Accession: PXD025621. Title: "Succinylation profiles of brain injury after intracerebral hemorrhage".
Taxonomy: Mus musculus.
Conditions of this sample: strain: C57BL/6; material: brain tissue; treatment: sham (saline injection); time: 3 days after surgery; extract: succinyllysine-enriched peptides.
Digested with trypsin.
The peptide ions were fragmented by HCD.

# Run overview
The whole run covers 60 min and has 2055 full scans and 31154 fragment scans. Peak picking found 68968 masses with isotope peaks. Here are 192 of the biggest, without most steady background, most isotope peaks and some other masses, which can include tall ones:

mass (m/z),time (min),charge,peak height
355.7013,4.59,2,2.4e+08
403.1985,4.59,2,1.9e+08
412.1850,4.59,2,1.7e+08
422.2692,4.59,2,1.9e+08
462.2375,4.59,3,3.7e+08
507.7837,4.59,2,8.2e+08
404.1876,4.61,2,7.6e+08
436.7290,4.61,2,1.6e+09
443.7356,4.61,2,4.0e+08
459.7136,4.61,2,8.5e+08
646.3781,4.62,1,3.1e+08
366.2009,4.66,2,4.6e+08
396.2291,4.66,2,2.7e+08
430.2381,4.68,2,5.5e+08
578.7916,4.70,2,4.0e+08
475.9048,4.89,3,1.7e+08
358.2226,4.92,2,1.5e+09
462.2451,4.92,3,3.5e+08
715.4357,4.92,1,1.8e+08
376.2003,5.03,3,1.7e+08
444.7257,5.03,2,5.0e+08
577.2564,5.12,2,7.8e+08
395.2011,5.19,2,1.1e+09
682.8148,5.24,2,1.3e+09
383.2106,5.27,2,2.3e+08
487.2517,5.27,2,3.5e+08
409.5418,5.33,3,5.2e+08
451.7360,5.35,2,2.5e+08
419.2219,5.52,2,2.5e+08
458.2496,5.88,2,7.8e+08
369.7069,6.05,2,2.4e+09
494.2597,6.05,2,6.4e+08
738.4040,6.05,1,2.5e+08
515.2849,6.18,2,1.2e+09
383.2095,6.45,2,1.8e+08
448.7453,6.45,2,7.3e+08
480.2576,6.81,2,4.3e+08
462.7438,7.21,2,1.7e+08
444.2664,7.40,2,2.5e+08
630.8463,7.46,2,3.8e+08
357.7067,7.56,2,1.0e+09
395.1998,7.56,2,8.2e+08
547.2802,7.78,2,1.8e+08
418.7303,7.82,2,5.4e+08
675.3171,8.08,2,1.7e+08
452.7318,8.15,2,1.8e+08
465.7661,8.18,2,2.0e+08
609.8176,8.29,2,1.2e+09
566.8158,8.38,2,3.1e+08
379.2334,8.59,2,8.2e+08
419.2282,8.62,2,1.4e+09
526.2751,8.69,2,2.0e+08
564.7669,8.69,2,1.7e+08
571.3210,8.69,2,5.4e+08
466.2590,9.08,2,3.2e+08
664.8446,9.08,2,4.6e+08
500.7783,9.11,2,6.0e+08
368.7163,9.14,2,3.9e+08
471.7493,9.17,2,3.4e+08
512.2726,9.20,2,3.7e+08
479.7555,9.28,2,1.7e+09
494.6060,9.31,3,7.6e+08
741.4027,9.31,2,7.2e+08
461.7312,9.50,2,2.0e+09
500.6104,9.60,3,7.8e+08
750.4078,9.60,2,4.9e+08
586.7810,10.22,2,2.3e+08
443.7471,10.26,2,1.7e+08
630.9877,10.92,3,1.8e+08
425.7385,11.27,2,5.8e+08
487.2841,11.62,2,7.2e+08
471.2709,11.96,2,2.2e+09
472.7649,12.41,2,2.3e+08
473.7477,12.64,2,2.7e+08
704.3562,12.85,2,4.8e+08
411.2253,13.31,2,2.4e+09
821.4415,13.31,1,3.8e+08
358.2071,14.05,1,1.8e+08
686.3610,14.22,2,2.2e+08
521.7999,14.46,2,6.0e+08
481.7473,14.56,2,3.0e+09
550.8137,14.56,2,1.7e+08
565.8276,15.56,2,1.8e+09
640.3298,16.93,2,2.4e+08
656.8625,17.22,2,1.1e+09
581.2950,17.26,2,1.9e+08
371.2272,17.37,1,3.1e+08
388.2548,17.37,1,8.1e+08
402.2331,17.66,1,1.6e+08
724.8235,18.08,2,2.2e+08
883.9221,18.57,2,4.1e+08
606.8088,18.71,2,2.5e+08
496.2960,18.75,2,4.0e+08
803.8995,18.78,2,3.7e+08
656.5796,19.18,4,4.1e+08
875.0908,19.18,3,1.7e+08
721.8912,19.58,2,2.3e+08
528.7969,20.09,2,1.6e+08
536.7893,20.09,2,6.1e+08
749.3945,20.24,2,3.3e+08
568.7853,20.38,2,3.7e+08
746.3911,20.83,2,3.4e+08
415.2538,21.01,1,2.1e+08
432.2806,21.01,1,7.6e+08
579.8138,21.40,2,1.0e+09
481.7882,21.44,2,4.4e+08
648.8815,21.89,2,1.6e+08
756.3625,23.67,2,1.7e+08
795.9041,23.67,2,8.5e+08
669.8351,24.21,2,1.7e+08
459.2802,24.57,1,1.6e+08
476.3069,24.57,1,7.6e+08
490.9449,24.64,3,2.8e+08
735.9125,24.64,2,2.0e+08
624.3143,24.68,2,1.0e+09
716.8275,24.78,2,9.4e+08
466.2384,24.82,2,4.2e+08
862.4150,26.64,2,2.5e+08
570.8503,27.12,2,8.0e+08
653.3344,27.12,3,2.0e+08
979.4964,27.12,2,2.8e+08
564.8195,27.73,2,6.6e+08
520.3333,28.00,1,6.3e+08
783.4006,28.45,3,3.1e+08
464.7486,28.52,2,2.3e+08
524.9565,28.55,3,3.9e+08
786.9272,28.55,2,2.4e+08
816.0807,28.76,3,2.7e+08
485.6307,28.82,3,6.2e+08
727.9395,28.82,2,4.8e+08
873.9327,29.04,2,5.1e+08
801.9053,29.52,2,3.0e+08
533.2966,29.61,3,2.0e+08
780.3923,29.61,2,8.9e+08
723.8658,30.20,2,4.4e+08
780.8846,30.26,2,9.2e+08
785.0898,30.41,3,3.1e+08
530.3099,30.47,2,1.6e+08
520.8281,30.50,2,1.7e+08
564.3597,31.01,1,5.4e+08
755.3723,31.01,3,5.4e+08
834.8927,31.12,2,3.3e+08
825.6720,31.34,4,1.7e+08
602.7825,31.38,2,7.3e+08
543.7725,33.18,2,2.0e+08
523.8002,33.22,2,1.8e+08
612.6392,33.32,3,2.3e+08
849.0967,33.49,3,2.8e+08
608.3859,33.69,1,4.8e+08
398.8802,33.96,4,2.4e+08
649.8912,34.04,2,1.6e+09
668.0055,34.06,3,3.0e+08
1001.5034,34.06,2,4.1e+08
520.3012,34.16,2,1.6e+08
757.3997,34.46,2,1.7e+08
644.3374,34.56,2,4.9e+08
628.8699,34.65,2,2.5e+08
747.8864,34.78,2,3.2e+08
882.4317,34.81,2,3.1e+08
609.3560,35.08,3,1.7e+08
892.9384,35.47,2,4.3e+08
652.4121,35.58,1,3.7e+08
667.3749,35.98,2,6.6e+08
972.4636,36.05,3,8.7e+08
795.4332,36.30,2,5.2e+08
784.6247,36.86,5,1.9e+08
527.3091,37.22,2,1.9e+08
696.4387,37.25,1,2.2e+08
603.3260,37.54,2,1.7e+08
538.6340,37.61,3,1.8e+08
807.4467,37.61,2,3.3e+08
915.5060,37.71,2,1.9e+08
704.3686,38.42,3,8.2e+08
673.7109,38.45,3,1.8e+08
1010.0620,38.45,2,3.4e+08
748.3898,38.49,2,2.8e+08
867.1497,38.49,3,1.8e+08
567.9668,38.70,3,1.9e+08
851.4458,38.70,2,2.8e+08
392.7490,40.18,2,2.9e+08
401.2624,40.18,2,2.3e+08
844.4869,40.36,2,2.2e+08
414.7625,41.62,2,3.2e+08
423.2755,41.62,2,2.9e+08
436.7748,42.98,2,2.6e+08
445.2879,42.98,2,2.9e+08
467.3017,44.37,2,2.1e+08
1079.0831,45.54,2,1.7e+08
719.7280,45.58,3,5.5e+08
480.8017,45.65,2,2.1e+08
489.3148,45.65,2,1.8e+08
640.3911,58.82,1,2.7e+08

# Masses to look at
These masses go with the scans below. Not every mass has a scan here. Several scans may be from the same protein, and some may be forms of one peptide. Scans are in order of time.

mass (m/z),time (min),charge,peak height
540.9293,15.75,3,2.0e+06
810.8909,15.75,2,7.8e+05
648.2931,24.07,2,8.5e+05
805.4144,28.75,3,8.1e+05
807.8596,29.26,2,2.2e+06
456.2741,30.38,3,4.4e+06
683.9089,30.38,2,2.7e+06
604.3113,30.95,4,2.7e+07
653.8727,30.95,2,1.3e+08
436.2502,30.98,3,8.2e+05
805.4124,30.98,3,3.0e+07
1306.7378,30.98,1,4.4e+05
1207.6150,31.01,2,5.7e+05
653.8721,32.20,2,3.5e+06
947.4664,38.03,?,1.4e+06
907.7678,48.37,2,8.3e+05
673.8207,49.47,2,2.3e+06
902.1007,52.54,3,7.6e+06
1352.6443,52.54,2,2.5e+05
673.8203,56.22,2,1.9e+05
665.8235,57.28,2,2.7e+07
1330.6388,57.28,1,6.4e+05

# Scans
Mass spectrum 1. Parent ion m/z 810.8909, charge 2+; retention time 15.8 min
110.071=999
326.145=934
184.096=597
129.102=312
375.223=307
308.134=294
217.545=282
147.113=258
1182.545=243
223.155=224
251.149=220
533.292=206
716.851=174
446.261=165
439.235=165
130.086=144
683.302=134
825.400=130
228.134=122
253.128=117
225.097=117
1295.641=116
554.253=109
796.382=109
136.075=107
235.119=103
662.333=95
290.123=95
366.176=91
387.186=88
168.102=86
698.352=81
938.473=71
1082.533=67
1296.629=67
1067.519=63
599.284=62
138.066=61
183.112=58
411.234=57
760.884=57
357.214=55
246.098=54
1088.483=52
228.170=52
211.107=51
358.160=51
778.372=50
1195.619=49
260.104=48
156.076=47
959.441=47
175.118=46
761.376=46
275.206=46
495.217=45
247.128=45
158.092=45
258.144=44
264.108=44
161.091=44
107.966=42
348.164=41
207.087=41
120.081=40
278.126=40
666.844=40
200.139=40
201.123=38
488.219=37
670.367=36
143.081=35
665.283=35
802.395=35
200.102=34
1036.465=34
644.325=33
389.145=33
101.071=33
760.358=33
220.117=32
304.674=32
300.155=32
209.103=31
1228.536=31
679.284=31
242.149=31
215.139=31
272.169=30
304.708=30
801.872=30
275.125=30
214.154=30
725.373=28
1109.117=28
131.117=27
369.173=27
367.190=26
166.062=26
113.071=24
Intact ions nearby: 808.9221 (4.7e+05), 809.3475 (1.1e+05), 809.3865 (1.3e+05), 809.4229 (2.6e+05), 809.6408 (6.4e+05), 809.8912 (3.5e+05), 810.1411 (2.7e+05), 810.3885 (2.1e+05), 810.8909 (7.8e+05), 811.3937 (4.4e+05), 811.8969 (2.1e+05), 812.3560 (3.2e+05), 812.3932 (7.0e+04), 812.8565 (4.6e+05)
Possible sequences:
* TSHIDELYESAK(+100.02)K, strong, 90%
From: Glutaminase kidney isoform, mitochondrial (Gls, D3Z7P3)
Peak assignments:
147.113: y1
375.223: y2
446.261: y3
533.292: y4
662.333: y5
825.400: y6
938.473: y7
1067.519: y8
1182.545: y9
1295.641: y10
716.851: y11++
760.358: y12++
326.145: b3
439.235: b4
554.253: b5
683.302: b6
796.382: b7
959.441: b8
1088.483: b9
129.102: y1-H2O
130.086: y1-NH3
357.214: y2-H2O
644.325: y5-H2O
308.134: b3-H2O
665.283: b6-H2O
778.372: b7-H2O
1228.536: b11-H2O
161.091: a2
411.234: a4
801.872: prec-H2O++
207.087: internal SH-H2O
223.155: internal HI-CO
225.097: internal SH
251.149: internal HI
300.155: internal AK(+100.02)
358.160: internal IDE
366.176: internal HID
369.173: internal SAK(+100.02)-H2O
387.186: internal SAK(+100.02)
495.217: internal HIDE
110.071: H immonium
136.075: Y immonium

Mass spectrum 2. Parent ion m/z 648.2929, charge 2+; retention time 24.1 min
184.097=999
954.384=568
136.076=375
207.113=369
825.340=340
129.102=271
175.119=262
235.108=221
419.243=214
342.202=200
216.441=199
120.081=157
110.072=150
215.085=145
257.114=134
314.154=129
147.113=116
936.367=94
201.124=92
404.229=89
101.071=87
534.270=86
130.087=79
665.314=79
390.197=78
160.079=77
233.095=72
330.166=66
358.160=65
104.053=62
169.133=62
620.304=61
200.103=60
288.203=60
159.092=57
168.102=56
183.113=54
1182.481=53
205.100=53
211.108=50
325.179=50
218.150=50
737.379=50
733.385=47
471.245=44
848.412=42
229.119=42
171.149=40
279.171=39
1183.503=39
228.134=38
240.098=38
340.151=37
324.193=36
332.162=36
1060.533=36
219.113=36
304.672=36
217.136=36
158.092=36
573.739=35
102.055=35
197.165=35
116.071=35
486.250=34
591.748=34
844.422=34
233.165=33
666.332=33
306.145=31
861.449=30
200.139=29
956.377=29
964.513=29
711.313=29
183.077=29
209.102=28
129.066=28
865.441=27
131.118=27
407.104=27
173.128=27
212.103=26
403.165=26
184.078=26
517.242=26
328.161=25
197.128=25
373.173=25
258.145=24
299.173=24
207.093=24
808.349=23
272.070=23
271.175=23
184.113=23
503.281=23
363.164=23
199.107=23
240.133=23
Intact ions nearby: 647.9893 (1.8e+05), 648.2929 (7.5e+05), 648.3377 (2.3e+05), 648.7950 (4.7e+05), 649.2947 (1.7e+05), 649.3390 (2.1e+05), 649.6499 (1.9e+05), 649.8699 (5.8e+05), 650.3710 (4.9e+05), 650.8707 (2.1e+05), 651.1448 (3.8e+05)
Possible sequences:
* LK(+100.02)EC(+57.02)MDMLR, very strong, 99%
From: Glutaminase kidney isoform, mitochondrial (Gls, D3Z7P3)
Peak assignments:
175.119: y1
288.203: y2
419.243: y3
534.270: y4
665.314: y5
825.340: y6
954.384: y7
591.748: y8++
342.202: b2
471.245: b3
158.092: y1-NH3
271.175: y2-NH3
517.242: y4-NH3
936.367: y7-H2O
324.193: b2-H2O
325.179: b2-NH3
407.104: internal C(+57.02)MD
102.055: E immonium
104.053: M immonium
Another precursor seems to contribute: AYAQQLTDWAK, 2+, precursor 647.82. Ions: y1 147.113, y2 218.150, b2 235.108, b3 306.145, y3 404.229, y5 620.304, y6 733.385, y7 861.449

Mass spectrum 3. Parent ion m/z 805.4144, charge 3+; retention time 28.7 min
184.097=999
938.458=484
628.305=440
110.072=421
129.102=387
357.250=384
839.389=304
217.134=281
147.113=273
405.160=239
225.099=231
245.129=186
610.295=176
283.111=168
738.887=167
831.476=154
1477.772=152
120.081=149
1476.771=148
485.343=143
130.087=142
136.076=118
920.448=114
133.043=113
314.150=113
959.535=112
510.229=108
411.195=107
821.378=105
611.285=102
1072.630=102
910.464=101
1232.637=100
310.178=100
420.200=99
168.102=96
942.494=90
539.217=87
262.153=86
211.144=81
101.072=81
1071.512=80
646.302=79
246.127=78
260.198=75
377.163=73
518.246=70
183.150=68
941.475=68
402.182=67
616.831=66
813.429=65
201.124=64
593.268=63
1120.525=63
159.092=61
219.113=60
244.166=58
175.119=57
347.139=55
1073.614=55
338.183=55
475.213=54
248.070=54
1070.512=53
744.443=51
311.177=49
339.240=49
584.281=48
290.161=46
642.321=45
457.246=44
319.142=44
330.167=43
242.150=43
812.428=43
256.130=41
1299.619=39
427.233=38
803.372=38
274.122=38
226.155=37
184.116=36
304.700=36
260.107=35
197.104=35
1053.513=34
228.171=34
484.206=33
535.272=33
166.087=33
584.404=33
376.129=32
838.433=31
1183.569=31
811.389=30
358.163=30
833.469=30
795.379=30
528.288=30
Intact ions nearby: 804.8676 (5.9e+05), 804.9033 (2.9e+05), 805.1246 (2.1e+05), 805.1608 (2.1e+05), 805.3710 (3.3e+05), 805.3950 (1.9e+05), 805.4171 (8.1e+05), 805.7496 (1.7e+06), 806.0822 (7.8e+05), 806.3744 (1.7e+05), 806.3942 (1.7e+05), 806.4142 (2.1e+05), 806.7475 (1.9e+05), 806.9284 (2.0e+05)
Possible sequences:
* HSIGDTK(+100.02)VPFC(+57.02)LQSC(+57.02)VKPLK, very strong, 99%
From: Glutaminase kidney isoform, mitochondrial (Gls, D3Z7P3)
Peak assignments:
147.113: y1
260.198: y2
357.250: y3
485.343: y4
584.404: y5
744.443: y6
831.476: y7
959.535: y8
1072.630: y9
1232.637: y10
616.831: y10++
1476.771: y12
738.887: y12++
225.099: b2
338.183: b3
510.229: b5
611.285: b6
839.389: b7
420.200: b7++
938.458: b8
129.102: y1-H2O
130.087: y1-NH3
339.240: y3-H2O
593.268: b6-H2O
821.378: b7-H2O
411.195: b7-H2O++
920.448: b8-H2O
197.104: a2
910.464: a8
183.150: internal PL-CO
201.124: internal SI
211.144: internal PL
217.134: internal PF-CO
226.155: internal KP
228.171: internal VK
242.150: internal LQ
245.129: internal PF
246.127: internal C(+57.02)L-CO
248.070: internal SC(+57.02)
260.107: internal C(+57.02)V
274.122: internal C(+57.02)L
330.167: internal TK(+100.02)
347.139: internal SC(+57.02)V
376.129: internal QSC(+57.02)
402.182: internal C(+57.02)LQ
405.160: internal PFC(+57.02)
518.246: internal PFC(+57.02)L
646.302: internal PFC(+57.02)LQ
101.072: Q immonium
110.072: H immonium
120.081: F immonium
133.043: C(cam) immonium
1477.772: y12 M+1

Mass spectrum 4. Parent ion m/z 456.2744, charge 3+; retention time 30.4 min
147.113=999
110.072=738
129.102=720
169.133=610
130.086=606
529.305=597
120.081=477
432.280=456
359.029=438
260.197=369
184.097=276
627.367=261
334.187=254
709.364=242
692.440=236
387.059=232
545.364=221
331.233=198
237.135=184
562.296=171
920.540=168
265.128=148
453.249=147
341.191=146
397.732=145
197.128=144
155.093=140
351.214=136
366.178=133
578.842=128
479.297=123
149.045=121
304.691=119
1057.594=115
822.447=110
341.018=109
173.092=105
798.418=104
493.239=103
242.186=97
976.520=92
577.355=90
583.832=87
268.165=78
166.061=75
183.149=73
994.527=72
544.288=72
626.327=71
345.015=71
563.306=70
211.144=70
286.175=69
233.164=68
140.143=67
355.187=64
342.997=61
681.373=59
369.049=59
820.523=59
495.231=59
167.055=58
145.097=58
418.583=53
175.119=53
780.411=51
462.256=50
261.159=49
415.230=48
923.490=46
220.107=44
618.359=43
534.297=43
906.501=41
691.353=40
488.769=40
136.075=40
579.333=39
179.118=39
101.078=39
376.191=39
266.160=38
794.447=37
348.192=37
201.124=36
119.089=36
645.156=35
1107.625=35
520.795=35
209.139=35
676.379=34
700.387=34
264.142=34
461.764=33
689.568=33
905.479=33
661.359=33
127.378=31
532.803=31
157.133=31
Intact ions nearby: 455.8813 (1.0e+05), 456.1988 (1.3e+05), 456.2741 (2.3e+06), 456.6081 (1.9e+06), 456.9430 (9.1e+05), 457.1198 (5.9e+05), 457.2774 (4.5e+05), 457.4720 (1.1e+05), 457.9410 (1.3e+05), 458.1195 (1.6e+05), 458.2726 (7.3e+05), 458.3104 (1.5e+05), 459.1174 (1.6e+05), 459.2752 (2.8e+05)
Possible sequences:
* IPVHK(+100.02)FITALK, very strong, 99%
From: Glutaminase kidney isoform, mitochondrial (Gls, D3Z7P3)
Peak assignments:
147.113: y1
260.197: y2
331.233: y3
432.280: y4
545.364: y5
692.440: y6
920.540: y7
1057.594: y8
529.305: y8++
578.842: y9++
627.367: y10++
418.583: y10+++
211.144: b2
822.447: b6
1107.625: b9
129.102: y1-H2O
130.086: y1-NH3
242.186: y2-H2O
520.795: y8-NH3++
618.359: y10-H2O++
183.149: a2
145.097: internal TA-CO
169.133: internal PV-CO
173.092: internal TA
197.128: internal PV
209.139: internal VH-CO
233.164: internal FI-CO
237.135: internal VH
261.159: internal FI
268.165: internal ITA-H2O
286.175: internal ITA
334.187: internal PVH
366.178: internal HK(+100.02)
562.296: internal PVHK(+100.02)
626.327: internal HK(+100.02)FI
709.364: internal PVHK(+100.02)F
110.072: H immonium
120.081: F immonium

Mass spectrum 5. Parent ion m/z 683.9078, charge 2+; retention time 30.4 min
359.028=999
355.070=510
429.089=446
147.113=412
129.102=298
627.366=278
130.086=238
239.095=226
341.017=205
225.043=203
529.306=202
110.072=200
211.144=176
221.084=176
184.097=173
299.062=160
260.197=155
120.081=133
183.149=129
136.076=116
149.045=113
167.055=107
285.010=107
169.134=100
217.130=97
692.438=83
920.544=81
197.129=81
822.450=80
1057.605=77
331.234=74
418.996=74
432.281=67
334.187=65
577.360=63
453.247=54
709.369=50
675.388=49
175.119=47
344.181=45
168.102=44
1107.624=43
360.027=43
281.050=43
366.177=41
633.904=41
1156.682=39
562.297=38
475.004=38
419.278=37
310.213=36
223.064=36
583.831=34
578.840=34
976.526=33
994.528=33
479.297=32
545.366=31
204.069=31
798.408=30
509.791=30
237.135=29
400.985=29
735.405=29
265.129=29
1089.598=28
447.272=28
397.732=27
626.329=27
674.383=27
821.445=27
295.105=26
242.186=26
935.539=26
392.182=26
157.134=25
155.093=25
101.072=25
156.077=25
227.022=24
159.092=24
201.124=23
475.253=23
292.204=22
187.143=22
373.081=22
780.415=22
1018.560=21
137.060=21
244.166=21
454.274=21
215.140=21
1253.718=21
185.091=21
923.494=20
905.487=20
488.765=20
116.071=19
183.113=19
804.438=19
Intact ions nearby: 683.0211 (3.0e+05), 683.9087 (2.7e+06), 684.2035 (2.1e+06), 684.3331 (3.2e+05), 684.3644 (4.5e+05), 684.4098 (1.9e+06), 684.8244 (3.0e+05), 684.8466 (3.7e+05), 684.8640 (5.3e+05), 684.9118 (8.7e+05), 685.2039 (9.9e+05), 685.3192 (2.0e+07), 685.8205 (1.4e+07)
The same neutral mass as scan 4, at another charge and at about the same time. Shared peaks include scan 4's y4, y5, y6, y7, y8, y8++, y9++ and y10++.
Possible sequences:
* IPVHK(+100.02)FITALK, very strong, 99%
From: Glutaminase kidney isoform, mitochondrial (Gls, D3Z7P3)
Peak assignments:
147.113: y1
260.197: y2
331.234: y3
432.281: y4
545.366: y5
692.438: y6
920.544: y7
1057.605: y8
529.306: y8++
1156.682: y9
578.840: y9++
1253.718: y10
627.366: y10++
211.144: b2
310.213: b3
447.272: b4
675.388: b5
822.450: b6
935.539: b7
1107.624: b9
129.102: y1-H2O
130.086: y1-NH3
242.186: y2-H2O
292.204: b3-H2O
804.438: b6-H2O
509.791: b8-H2O++
1089.598: b9-H2O
183.149: a2
419.278: a4
334.187: internal PVH
562.297: internal PVHK(+100.02)
626.329: internal HK(+100.02)FI
709.369: internal PVHK(+100.02)F
110.072: H immonium
120.081: F immonium

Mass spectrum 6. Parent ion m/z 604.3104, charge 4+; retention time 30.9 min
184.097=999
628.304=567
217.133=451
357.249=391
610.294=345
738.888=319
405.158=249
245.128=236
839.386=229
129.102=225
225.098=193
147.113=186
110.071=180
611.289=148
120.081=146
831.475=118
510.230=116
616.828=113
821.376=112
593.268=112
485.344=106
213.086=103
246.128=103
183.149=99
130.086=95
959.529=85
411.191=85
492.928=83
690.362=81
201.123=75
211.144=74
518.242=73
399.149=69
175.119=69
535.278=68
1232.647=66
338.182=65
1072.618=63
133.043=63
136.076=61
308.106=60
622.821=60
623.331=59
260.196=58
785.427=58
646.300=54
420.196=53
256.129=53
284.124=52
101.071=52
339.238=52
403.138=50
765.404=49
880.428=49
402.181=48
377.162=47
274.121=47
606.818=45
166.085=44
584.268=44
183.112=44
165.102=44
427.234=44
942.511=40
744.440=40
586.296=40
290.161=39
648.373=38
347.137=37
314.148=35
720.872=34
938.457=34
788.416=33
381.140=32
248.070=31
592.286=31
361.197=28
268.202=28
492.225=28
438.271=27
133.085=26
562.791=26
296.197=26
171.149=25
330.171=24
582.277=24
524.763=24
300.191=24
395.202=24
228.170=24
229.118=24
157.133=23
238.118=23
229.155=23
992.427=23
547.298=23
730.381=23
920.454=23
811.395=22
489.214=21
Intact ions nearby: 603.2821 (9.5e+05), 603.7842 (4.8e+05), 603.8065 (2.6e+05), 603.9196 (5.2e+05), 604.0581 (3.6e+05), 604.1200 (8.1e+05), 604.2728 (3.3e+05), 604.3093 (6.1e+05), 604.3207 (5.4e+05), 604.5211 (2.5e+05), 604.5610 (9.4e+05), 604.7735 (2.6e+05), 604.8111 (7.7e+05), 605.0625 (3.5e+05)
Same neutral mass as scan 3, at another charge, but 2 min later. Recurring here: scan 3's y4, y6, y7, y8, y9, y10, y10++ and y12++.
Possible sequences:
* HSIGDTK(+100.02)VPFC(+57.02)LQSC(+57.02)VKPLK, very strong, 99%
From: Glutaminase kidney isoform, mitochondrial (Gls, D3Z7P3)
Peak assignments:
147.113: y1
260.196: y2
357.249: y3
485.344: y4
744.440: y6
831.475: y7
959.529: y8
1072.618: y9
1232.647: y10
616.828: y10++
690.362: y11++
738.888: y12++
492.928: y12+++
788.416: y13++
225.098: b2
338.182: b3
395.202: b4
510.230: b5
839.386: b7
420.196: b7++
938.457: b8
129.102: y1-H2O
130.086: y1-NH3
339.238: y3-H2O
942.511: y8-NH3
730.381: y12-NH3++
593.268: b6-H2O
821.376: b7-H2O
411.191: b7-H2O++
920.454: b8-H2O
811.395: a7
347.137: internal SC(+57.02)V
402.181: internal C(+57.02)LQ
405.158: internal PFC(+57.02)
489.214: internal C(+57.02)LQS
518.242: internal PFC(+57.02)L
646.300: internal PFC(+57.02)LQ
101.071: Q immonium
110.071: H immonium
120.081: F immonium
133.043: C(cam) immonium

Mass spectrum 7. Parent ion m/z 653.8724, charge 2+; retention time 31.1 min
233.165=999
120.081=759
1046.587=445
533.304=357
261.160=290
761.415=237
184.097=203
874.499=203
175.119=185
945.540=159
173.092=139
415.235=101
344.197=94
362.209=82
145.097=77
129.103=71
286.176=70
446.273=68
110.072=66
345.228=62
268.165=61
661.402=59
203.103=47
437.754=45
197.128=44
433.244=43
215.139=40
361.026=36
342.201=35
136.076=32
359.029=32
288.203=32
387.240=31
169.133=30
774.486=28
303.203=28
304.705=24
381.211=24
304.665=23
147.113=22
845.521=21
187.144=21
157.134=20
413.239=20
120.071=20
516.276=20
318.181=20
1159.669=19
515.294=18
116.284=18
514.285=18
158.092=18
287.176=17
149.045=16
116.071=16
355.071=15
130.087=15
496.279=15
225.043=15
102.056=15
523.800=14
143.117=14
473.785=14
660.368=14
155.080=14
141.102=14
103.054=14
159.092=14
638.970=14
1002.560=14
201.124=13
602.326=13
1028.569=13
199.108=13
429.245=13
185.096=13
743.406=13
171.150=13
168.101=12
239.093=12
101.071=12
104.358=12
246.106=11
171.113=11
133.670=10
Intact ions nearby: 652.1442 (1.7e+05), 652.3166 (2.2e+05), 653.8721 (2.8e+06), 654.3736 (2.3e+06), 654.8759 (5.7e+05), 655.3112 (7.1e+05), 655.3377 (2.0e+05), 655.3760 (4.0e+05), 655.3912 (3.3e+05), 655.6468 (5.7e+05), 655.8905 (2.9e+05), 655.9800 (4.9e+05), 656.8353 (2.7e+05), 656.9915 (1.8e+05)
Possible sequences:
* FITALK(+100.02)STGLR, very strong, 99%
From: Glutaminase kidney isoform, mitochondrial (Gls, D3Z7P3)
Peak assignments:
175.119: y1
288.203: y2
345.228: y3
446.273: y4
533.304: y5
761.415: y6
381.211: y6++
874.499: y7
437.754: y7++
945.540: y8
1046.587: y9
523.800: y9++
1159.669: y10
261.160: b2
362.209: b3
433.244: b4
158.092: y1-NH3
429.245: y4-NH3
515.294: y5-H2O
516.276: y5-NH3
743.406: y6-H2O
1028.569: y9-H2O
344.197: b3-H2O
415.235: b4-H2O
233.165: a2
143.117: internal GL-CO
145.097: internal TA-CO
155.080: internal TA-H2O
171.113: internal GL
173.092: internal TA
187.144: internal IT-CO
197.128: internal IT-H2O
215.139: internal IT
268.165: internal ITA-H2O
286.176: internal ITA
342.201: internal LK(+100.02)
413.239: internal ALK(+100.02)
514.285: internal TALK(+100.02)
120.081: F immonium

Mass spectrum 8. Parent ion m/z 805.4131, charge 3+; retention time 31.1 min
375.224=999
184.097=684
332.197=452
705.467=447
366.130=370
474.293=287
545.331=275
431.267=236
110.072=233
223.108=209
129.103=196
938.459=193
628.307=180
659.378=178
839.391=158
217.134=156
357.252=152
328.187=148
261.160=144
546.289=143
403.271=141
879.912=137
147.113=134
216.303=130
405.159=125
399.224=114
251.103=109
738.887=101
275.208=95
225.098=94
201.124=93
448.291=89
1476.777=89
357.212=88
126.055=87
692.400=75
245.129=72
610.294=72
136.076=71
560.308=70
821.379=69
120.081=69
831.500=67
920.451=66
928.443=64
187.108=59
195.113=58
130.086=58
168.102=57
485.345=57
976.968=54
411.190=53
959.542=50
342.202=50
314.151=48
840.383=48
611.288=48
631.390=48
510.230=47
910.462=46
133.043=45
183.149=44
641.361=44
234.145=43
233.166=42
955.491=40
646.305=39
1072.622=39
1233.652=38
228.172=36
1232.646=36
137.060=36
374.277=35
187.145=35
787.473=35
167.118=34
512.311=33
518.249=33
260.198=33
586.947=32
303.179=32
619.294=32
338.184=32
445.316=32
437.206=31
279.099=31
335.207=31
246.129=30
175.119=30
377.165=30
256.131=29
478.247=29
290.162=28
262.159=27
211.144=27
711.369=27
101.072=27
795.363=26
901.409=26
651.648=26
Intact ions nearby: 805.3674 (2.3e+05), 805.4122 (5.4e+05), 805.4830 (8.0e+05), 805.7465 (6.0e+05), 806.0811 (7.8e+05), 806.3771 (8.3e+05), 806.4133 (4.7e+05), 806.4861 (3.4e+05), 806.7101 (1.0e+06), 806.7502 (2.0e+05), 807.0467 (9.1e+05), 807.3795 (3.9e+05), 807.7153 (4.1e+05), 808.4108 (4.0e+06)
Same precursor as scan 3, but 2 min later. Recurring here: scan 3's y2, y3, y4, y8, y9, y10, y12 and y12++.
Possible sequences:
* HSIGDTK(+100.02)VPFC(+57.02)LQSC(+57.02)VKPLK, very strong, 99%
From: Glutaminase kidney isoform, mitochondrial (Gls, D3Z7P3)
Peak assignments:
147.113: y1
260.198: y2
357.252: y3
485.345: y4
959.542: y8
1072.622: y9
1232.646: y10
1476.777: y12
738.887: y12++
225.098: b2
338.184: b3
510.230: b5
611.288: b6
839.391: b7
938.459: b8
129.103: y1-H2O
130.086: y1-NH3
821.379: b7-H2O
411.190: b7-H2O++
920.451: b8-H2O
910.462: a8
101.072: Q immonium
110.072: H immonium
120.081: F immonium
133.043: C(cam) immonium
1233.652: y10 M+1

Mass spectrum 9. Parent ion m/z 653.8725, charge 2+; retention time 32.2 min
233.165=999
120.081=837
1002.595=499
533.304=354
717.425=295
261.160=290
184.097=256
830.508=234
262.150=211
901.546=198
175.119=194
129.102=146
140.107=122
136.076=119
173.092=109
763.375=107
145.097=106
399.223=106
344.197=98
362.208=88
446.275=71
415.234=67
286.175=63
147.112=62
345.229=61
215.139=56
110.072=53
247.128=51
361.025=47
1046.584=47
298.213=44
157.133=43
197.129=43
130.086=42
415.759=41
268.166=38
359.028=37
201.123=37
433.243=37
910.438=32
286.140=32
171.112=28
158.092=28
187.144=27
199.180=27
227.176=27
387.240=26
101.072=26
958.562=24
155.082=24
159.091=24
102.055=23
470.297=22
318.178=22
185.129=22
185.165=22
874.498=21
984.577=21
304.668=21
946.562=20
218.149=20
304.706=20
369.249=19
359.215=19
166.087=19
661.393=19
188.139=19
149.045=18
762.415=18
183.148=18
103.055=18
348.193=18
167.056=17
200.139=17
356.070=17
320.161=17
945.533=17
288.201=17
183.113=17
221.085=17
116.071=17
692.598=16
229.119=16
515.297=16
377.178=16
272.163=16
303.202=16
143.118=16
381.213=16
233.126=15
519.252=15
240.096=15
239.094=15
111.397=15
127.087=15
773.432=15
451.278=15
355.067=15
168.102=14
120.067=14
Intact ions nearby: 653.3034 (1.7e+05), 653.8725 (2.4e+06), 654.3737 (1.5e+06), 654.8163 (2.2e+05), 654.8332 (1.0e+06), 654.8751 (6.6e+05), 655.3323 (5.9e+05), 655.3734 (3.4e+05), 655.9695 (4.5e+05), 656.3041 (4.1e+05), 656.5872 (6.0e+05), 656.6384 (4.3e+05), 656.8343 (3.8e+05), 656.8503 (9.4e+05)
The same precursor as scan 7. Shared peaks include that scan's y2, y3, y4, y5, y6++, y7, y8 and y9.
Possible sequences:
* FITALK(+100.02)STGLR, very strong, 99%
From: Glutaminase kidney isoform, mitochondrial (Gls, D3Z7P3)
Peak assignments:
175.119: y1
288.201: y2
345.229: y3
446.275: y4
533.304: y5
381.213: y6++
874.498: y7
945.533: y8
1046.584: y9
261.160: b2
362.208: b3
433.243: b4
158.092: y1-NH3
515.297: y5-H2O
344.197: b3-H2O
415.234: b4-H2O
233.165: a2
143.118: internal GL-CO
145.097: internal TA-CO
155.082: internal TA-H2O
157.133: internal AL-CO
171.112: internal GL
173.092: internal TA
185.129: internal AL
187.144: internal IT-CO
197.129: internal IT-H2O
215.139: internal IT
268.166: internal ITA-H2O
286.175: internal ITA
120.081: F immonium

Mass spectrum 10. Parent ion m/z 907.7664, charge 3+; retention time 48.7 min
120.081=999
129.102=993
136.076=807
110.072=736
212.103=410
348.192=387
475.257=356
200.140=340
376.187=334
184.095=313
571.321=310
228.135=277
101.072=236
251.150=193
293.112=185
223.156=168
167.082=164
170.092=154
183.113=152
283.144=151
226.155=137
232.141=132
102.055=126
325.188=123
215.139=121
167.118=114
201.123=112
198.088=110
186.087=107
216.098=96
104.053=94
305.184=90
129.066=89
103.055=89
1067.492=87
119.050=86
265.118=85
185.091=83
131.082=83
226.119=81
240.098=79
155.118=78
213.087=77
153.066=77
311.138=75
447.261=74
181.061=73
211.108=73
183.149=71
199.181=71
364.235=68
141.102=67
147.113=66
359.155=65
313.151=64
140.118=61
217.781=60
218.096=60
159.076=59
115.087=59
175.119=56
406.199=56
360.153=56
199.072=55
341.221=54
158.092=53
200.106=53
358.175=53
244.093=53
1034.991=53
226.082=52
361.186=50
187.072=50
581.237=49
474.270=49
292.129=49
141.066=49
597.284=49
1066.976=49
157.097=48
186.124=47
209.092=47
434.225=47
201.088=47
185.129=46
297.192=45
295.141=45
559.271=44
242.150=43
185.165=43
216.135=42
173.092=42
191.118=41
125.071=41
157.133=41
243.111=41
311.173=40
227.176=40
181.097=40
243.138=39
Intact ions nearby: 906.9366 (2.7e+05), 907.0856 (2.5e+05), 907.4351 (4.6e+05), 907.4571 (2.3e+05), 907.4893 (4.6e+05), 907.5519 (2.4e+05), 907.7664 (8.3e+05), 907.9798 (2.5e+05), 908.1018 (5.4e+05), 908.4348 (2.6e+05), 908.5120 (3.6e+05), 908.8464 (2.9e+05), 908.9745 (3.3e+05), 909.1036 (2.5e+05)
Possible sequences:
* K(+100.02)FVIPDFM(+15.99)SFTSHIDELYESAK with an M+1 precursor, weak, 40%
From: Glutaminase kidney isoform, mitochondrial (Gls, D3Z7P3), if the peptide is right
Peak assignments:
147.113: y1
305.184: y3
434.225: y4
597.284: y5
1066.976: y18++
376.187: b2
475.257: b3
129.102: y1-H2O
200.140: y2-H2O
358.175: b2-H2O
359.155: b2-NH3
571.321: b4-NH3
201.123: a1
348.192: a2
447.261: a3
360.153: internal PDF
406.199: internal ELY
102.055: E immonium
104.053: M immonium
110.072: H immonium
120.081: F immonium
136.076: Y immonium

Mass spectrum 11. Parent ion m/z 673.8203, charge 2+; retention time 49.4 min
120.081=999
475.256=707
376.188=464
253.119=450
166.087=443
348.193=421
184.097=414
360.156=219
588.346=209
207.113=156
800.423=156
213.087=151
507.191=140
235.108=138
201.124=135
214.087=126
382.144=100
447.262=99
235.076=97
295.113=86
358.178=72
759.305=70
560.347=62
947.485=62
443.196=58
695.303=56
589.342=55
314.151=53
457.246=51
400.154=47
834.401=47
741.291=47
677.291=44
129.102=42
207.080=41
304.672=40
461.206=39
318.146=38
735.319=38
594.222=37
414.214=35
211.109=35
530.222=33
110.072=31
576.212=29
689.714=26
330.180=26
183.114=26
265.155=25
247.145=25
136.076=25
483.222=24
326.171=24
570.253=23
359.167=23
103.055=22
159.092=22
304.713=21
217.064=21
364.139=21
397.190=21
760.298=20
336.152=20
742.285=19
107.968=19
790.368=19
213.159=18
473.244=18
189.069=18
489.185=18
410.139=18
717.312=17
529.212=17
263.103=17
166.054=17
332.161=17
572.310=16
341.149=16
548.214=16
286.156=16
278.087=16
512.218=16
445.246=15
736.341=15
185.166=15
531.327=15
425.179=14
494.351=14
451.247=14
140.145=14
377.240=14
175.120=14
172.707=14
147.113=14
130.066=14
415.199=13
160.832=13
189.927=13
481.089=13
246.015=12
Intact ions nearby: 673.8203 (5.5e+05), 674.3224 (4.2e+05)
Possible sequences:
* K(+100.02)FVIPDFM(+15.99)SF, strong, 90%
From: Glutaminase kidney isoform, mitochondrial (Gls, D3Z7P3)
Peak assignments:
166.087: y1
253.119: y2
400.154: y3
759.305: y6
376.188: b2
475.256: b3
588.346: b4
800.423: b6
947.485: b7
235.108: y2-H2O
382.144: y3-H2O
483.222: y4-CH4SO
529.212: y4-H2O
695.303: y6-CH4SO
741.291: y6-H2O
358.178: b2-H2O
457.246: b3-H2O
201.124: a1
348.193: a2
447.262: a3
560.347: a4
185.166: internal VI-CO
207.080: internal M(+15.99)S-CO
213.087: internal PD
213.159: internal VI
217.064: internal M(+15.99)S-H2O
235.076: internal M(+15.99)S
247.145: internal FV
263.103: internal DF
295.113: internal FM(+15.99)
326.171: internal IPD
360.156: internal PDF
410.139: internal DFM(+15.99)
473.244: internal IPDF
507.191: internal PDFM(+15.99)
594.222: internal PDFM(+15.99)S
120.081: F immonium

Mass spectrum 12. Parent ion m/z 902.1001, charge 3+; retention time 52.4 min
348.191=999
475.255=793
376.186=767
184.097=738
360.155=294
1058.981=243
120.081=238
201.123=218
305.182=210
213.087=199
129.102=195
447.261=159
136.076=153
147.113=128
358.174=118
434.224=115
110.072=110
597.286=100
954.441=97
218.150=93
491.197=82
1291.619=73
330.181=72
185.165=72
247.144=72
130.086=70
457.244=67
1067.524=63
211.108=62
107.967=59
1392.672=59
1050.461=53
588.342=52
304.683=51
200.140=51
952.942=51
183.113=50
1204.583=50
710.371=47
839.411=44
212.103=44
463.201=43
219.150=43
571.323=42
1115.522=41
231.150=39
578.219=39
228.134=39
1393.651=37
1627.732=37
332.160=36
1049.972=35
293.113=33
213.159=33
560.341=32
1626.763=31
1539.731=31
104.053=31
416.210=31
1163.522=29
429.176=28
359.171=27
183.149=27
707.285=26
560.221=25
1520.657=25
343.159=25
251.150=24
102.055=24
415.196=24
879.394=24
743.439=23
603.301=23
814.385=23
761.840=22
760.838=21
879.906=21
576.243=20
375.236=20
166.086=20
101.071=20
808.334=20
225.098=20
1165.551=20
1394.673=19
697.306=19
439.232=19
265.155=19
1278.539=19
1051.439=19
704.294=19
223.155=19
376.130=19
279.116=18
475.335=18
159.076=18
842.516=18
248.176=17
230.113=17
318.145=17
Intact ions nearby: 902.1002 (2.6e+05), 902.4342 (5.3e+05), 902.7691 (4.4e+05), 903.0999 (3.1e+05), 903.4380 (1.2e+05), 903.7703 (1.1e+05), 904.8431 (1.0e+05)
Against scan 11, this peptide measures about 1357.65 Da heavier. The peaks in common include scan 11's b2, b3 and b4.
Possible sequences:
* K(+100.02)FVIPDFMSFTSHIDELYESAK, very strong, 99%
From: Glutaminase kidney isoform, mitochondrial (Gls, D3Z7P3)
Peak assignments:
147.113: y1
218.150: y2
305.182: y3
434.224: y4
597.286: y5
710.371: y6
839.411: y7
954.441: y8
1067.524: y9
1204.583: y10
1291.619: y11
1392.672: y12
1539.731: y13
1626.763: y14
952.942: y16++
1058.981: y18++
1115.522: y19++
376.186: b2
475.255: b3
588.342: b4
1165.551: b9
129.102: y1-H2O
130.086: y1-NH3
200.140: y2-H2O
416.210: y4-H2O
1049.972: y18-H2O++
1050.461: y18-NH3++
358.174: b2-H2O
457.244: b3-H2O
201.123: a1
348.191: a2
447.261: a3
560.341: a4
159.076: internal SA
185.165: internal VI-CO
213.087: internal PD
213.159: internal VI
219.150: internal FV-CO
223.155: internal HI-CO
225.098: internal SH
247.144: internal FV
251.150: internal HI
279.116: internal FM
293.113: internal YE
360.155: internal PDF
439.232: internal TSHI
491.197: internal PDFM
102.055: E immonium
104.053: M immonium
110.072: H immonium
120.081: F immonium
136.076: Y immonium

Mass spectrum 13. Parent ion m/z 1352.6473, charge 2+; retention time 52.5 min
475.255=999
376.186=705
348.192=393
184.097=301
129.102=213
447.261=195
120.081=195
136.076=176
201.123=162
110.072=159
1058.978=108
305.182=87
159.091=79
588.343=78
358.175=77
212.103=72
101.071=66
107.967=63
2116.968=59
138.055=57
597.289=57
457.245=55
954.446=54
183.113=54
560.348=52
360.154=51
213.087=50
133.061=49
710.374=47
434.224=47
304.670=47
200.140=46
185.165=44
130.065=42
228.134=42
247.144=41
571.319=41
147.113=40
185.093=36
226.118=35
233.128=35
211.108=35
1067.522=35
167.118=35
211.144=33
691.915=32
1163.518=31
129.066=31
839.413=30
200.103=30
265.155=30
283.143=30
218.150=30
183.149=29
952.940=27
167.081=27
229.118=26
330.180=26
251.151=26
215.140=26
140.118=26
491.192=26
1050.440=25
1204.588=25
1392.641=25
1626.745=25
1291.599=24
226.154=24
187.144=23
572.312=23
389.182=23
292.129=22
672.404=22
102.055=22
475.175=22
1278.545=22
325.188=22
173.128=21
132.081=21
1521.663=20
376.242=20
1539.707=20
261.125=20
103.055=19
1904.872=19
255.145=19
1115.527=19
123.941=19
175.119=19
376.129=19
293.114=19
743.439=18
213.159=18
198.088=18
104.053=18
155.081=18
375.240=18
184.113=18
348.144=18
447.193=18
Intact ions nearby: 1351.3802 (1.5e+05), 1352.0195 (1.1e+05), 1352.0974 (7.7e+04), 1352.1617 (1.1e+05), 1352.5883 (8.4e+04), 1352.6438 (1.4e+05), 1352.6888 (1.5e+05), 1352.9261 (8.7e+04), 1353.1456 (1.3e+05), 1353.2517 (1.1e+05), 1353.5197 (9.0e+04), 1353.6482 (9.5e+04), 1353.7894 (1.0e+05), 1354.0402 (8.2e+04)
The same neutral mass as scan 12, at another charge and at about the same time. The peaks in common include that scan's y9, y10, y11, y13, y14, y16++, y18++ and y19++.
Possible sequences:
* K(+100.02)FVIPDFMSFTSHIDELYESAK, very strong, 99%
From: Glutaminase kidney isoform, mitochondrial (Gls, D3Z7P3)
Peak assignments:
147.113: y1
218.150: y2
305.182: y3
434.224: y4
597.289: y5
710.374: y6
839.413: y7
954.446: y8
1067.522: y9
1204.588: y10
1291.599: y11
1392.641: y12
1539.707: y13
1626.745: y14
1904.872: y16
952.940: y16++
2116.968: y18
1058.978: y18++
1115.527: y19++
376.186: b2
475.255: b3
588.343: b4
129.102: y1-H2O
200.140: y2-H2O
358.175: b2-H2O
457.245: b3-H2O
571.319: b4-NH3
201.123: a1
348.192: a2
447.261: a3
183.149: internal IP-CO
185.093: internal PD-CO
185.165: internal VI-CO
211.144: internal IP
213.087: internal PD
213.159: internal VI
229.118: internal ID
247.144: internal FV
251.151: internal HI
293.114: internal YE
360.154: internal PDF
491.192: internal PDFM
102.055: E immonium
104.053: M immonium
110.072: H immonium
120.081: F immonium
136.076: Y immonium

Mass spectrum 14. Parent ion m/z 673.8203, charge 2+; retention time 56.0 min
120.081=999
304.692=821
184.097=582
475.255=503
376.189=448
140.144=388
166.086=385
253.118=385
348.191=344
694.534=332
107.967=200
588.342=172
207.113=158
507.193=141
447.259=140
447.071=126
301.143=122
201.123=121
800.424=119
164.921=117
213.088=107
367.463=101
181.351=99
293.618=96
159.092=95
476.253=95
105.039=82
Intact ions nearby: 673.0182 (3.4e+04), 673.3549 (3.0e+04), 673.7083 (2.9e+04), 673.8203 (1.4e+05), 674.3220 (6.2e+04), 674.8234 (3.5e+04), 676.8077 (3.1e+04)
Same precursor as scan 11, but 7 min later. Recurring here: that scan's b2, b3, b4, b6, y1 and y2.
Possible sequences:
* K(+100.02)FVIPDFM(+15.99)SF, strong, 90%
From: Glutaminase kidney isoform, mitochondrial (Gls, D3Z7P3)
Peak assignments:
166.086: y1
253.118: y2
376.189: b2
475.255: b3
588.342: b4
800.424: b6
201.123: a1
348.191: a2
447.259: a3
213.088: internal PD
507.193: internal PDFM(+15.99)
120.081: F immonium

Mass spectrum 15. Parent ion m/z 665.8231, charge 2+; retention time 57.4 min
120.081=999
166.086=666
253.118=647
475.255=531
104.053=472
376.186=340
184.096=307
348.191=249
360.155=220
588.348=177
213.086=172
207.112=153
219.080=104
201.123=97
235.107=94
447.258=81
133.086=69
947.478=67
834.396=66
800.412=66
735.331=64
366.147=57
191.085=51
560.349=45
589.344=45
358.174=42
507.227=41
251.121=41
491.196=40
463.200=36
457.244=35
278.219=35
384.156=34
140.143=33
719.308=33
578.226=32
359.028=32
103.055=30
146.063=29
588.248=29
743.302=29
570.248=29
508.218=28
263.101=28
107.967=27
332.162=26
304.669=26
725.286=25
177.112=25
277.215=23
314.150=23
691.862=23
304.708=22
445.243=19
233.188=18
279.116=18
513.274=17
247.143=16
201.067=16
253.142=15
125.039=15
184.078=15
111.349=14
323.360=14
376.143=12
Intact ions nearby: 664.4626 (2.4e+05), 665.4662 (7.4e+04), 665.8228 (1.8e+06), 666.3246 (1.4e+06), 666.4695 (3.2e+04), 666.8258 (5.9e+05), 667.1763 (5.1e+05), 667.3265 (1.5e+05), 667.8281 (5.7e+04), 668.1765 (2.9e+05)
Compared with scan 11, this peptide measures about 15.99 Da lighter. The peaks in common include that scan's b2, b3, b4, b6, b7, y1 and y2. Moved by the same mass: that scan's y3 to 384.156, y6 to 743.302.
Possible sequences:
* K(+100.02)FVIPDFMSF, strong, 90%
From: Glutaminase kidney isoform, mitochondrial (Gls, D3Z7P3)
Peak assignments:
166.086: y1
253.118: y2
384.156: y3
743.302: y6
376.186: b2
475.255: b3
588.348: b4
800.412: b6
947.478: b7
235.107: y2-H2O
366.147: y3-H2O
725.286: y6-H2O
358.174: b2-H2O
457.244: b3-H2O
201.123: a1
348.191: a2
447.258: a3
191.085: internal MS-CO
201.067: internal MS-H2O
213.086: internal PD
219.080: internal MS
247.143: internal FV
251.121: internal FM-CO
263.101: internal DF
279.116: internal FM
360.155: internal PDF
491.196: internal PDFM
578.226: internal PDFMS
104.053: M immonium
120.081: F immonium

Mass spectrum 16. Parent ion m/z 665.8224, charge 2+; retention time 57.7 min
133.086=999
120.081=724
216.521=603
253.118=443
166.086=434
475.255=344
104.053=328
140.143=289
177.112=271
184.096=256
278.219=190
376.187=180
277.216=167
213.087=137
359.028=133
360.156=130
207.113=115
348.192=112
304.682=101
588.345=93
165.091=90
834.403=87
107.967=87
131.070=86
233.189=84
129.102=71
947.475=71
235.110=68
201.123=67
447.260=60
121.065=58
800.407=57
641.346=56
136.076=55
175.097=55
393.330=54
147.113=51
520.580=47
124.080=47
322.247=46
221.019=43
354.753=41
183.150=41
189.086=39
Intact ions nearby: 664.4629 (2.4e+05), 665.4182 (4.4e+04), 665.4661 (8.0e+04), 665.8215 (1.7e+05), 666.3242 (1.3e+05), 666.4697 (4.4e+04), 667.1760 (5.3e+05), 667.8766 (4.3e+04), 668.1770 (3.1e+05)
The same precursor as scan 15 and at about the same time. Shared peaks include scan 15's b2, b3, b4, y1 and y2.
Possible sequences:
* K(+100.02)FVIPDFMSF, strong, 90%
From: Glutaminase kidney isoform, mitochondrial (Gls, D3Z7P3)
Peak assignments:
166.086: y1
253.118: y2
376.187: b2
475.255: b3
588.345: b4
235.110: y2-H2O
201.123: a1
348.192: a2
447.260: a3
360.156: internal PDF
104.053: M immonium
120.081: F immonium

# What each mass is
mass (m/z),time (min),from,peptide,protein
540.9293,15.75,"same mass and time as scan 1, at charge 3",TSHIDELYESAK(+100.02)K,Gls
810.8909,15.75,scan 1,TSHIDELYESAK(+100.02)K,Gls
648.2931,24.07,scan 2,LK(+100.02)EC(+57.02)MDMLR,Gls
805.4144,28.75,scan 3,HSIGDTK(+100.02)VPFC(+57.02)LQSC(+57.02)VKPLK,Gls
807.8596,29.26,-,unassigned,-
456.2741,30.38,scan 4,IPVHK(+100.02)FITALK,Gls
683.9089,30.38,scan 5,IPVHK(+100.02)FITALK,Gls
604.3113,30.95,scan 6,HSIGDTK(+100.02)VPFC(+57.02)LQSC(+57.02)VKPLK,Gls
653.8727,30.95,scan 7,FITALK(+100.02)STGLR,Gls
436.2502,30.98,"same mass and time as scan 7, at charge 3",FITALK(+100.02)STGLR,Gls
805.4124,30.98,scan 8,HSIGDTK(+100.02)VPFC(+57.02)LQSC(+57.02)VKPLK,Gls
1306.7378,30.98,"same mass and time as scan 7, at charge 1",FITALK(+100.02)STGLR,Gls
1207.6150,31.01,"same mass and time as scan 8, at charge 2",HSIGDTK(+100.02)VPFC(+57.02)LQSC(+57.02)VKPLK,Gls
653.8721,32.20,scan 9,FITALK(+100.02)STGLR,Gls
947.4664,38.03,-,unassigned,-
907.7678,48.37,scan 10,K(+100.02)FVIPDFM(+15.99)SFTSHIDELYESAK with an M+1 precursor (only a guess),"Gls, if the peptide is right"
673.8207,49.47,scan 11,K(+100.02)FVIPDFM(+15.99)SF,Gls
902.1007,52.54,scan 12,K(+100.02)FVIPDFMSFTSHIDELYESAK,Gls
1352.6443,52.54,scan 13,K(+100.02)FVIPDFMSFTSHIDELYESAK,Gls
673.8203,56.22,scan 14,K(+100.02)FVIPDFM(+15.99)SF,Gls
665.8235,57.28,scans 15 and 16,K(+100.02)FVIPDFMSF,Gls
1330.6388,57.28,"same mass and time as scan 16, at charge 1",K(+100.02)FVIPDFMSF,Gls

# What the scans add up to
- Scans 1, 2, 3, 4, 5, 6, 7, 8, 9, 11, 12, 13, 14, 15 and 16: 7 peptides of Glutaminase kidney isoform, mitochondrial (Gls, D3Z7P3). These scans cover residues 159-174, 180-188, 223-245 and 278-297 of its 674 residues. Scan 10 may belong here too.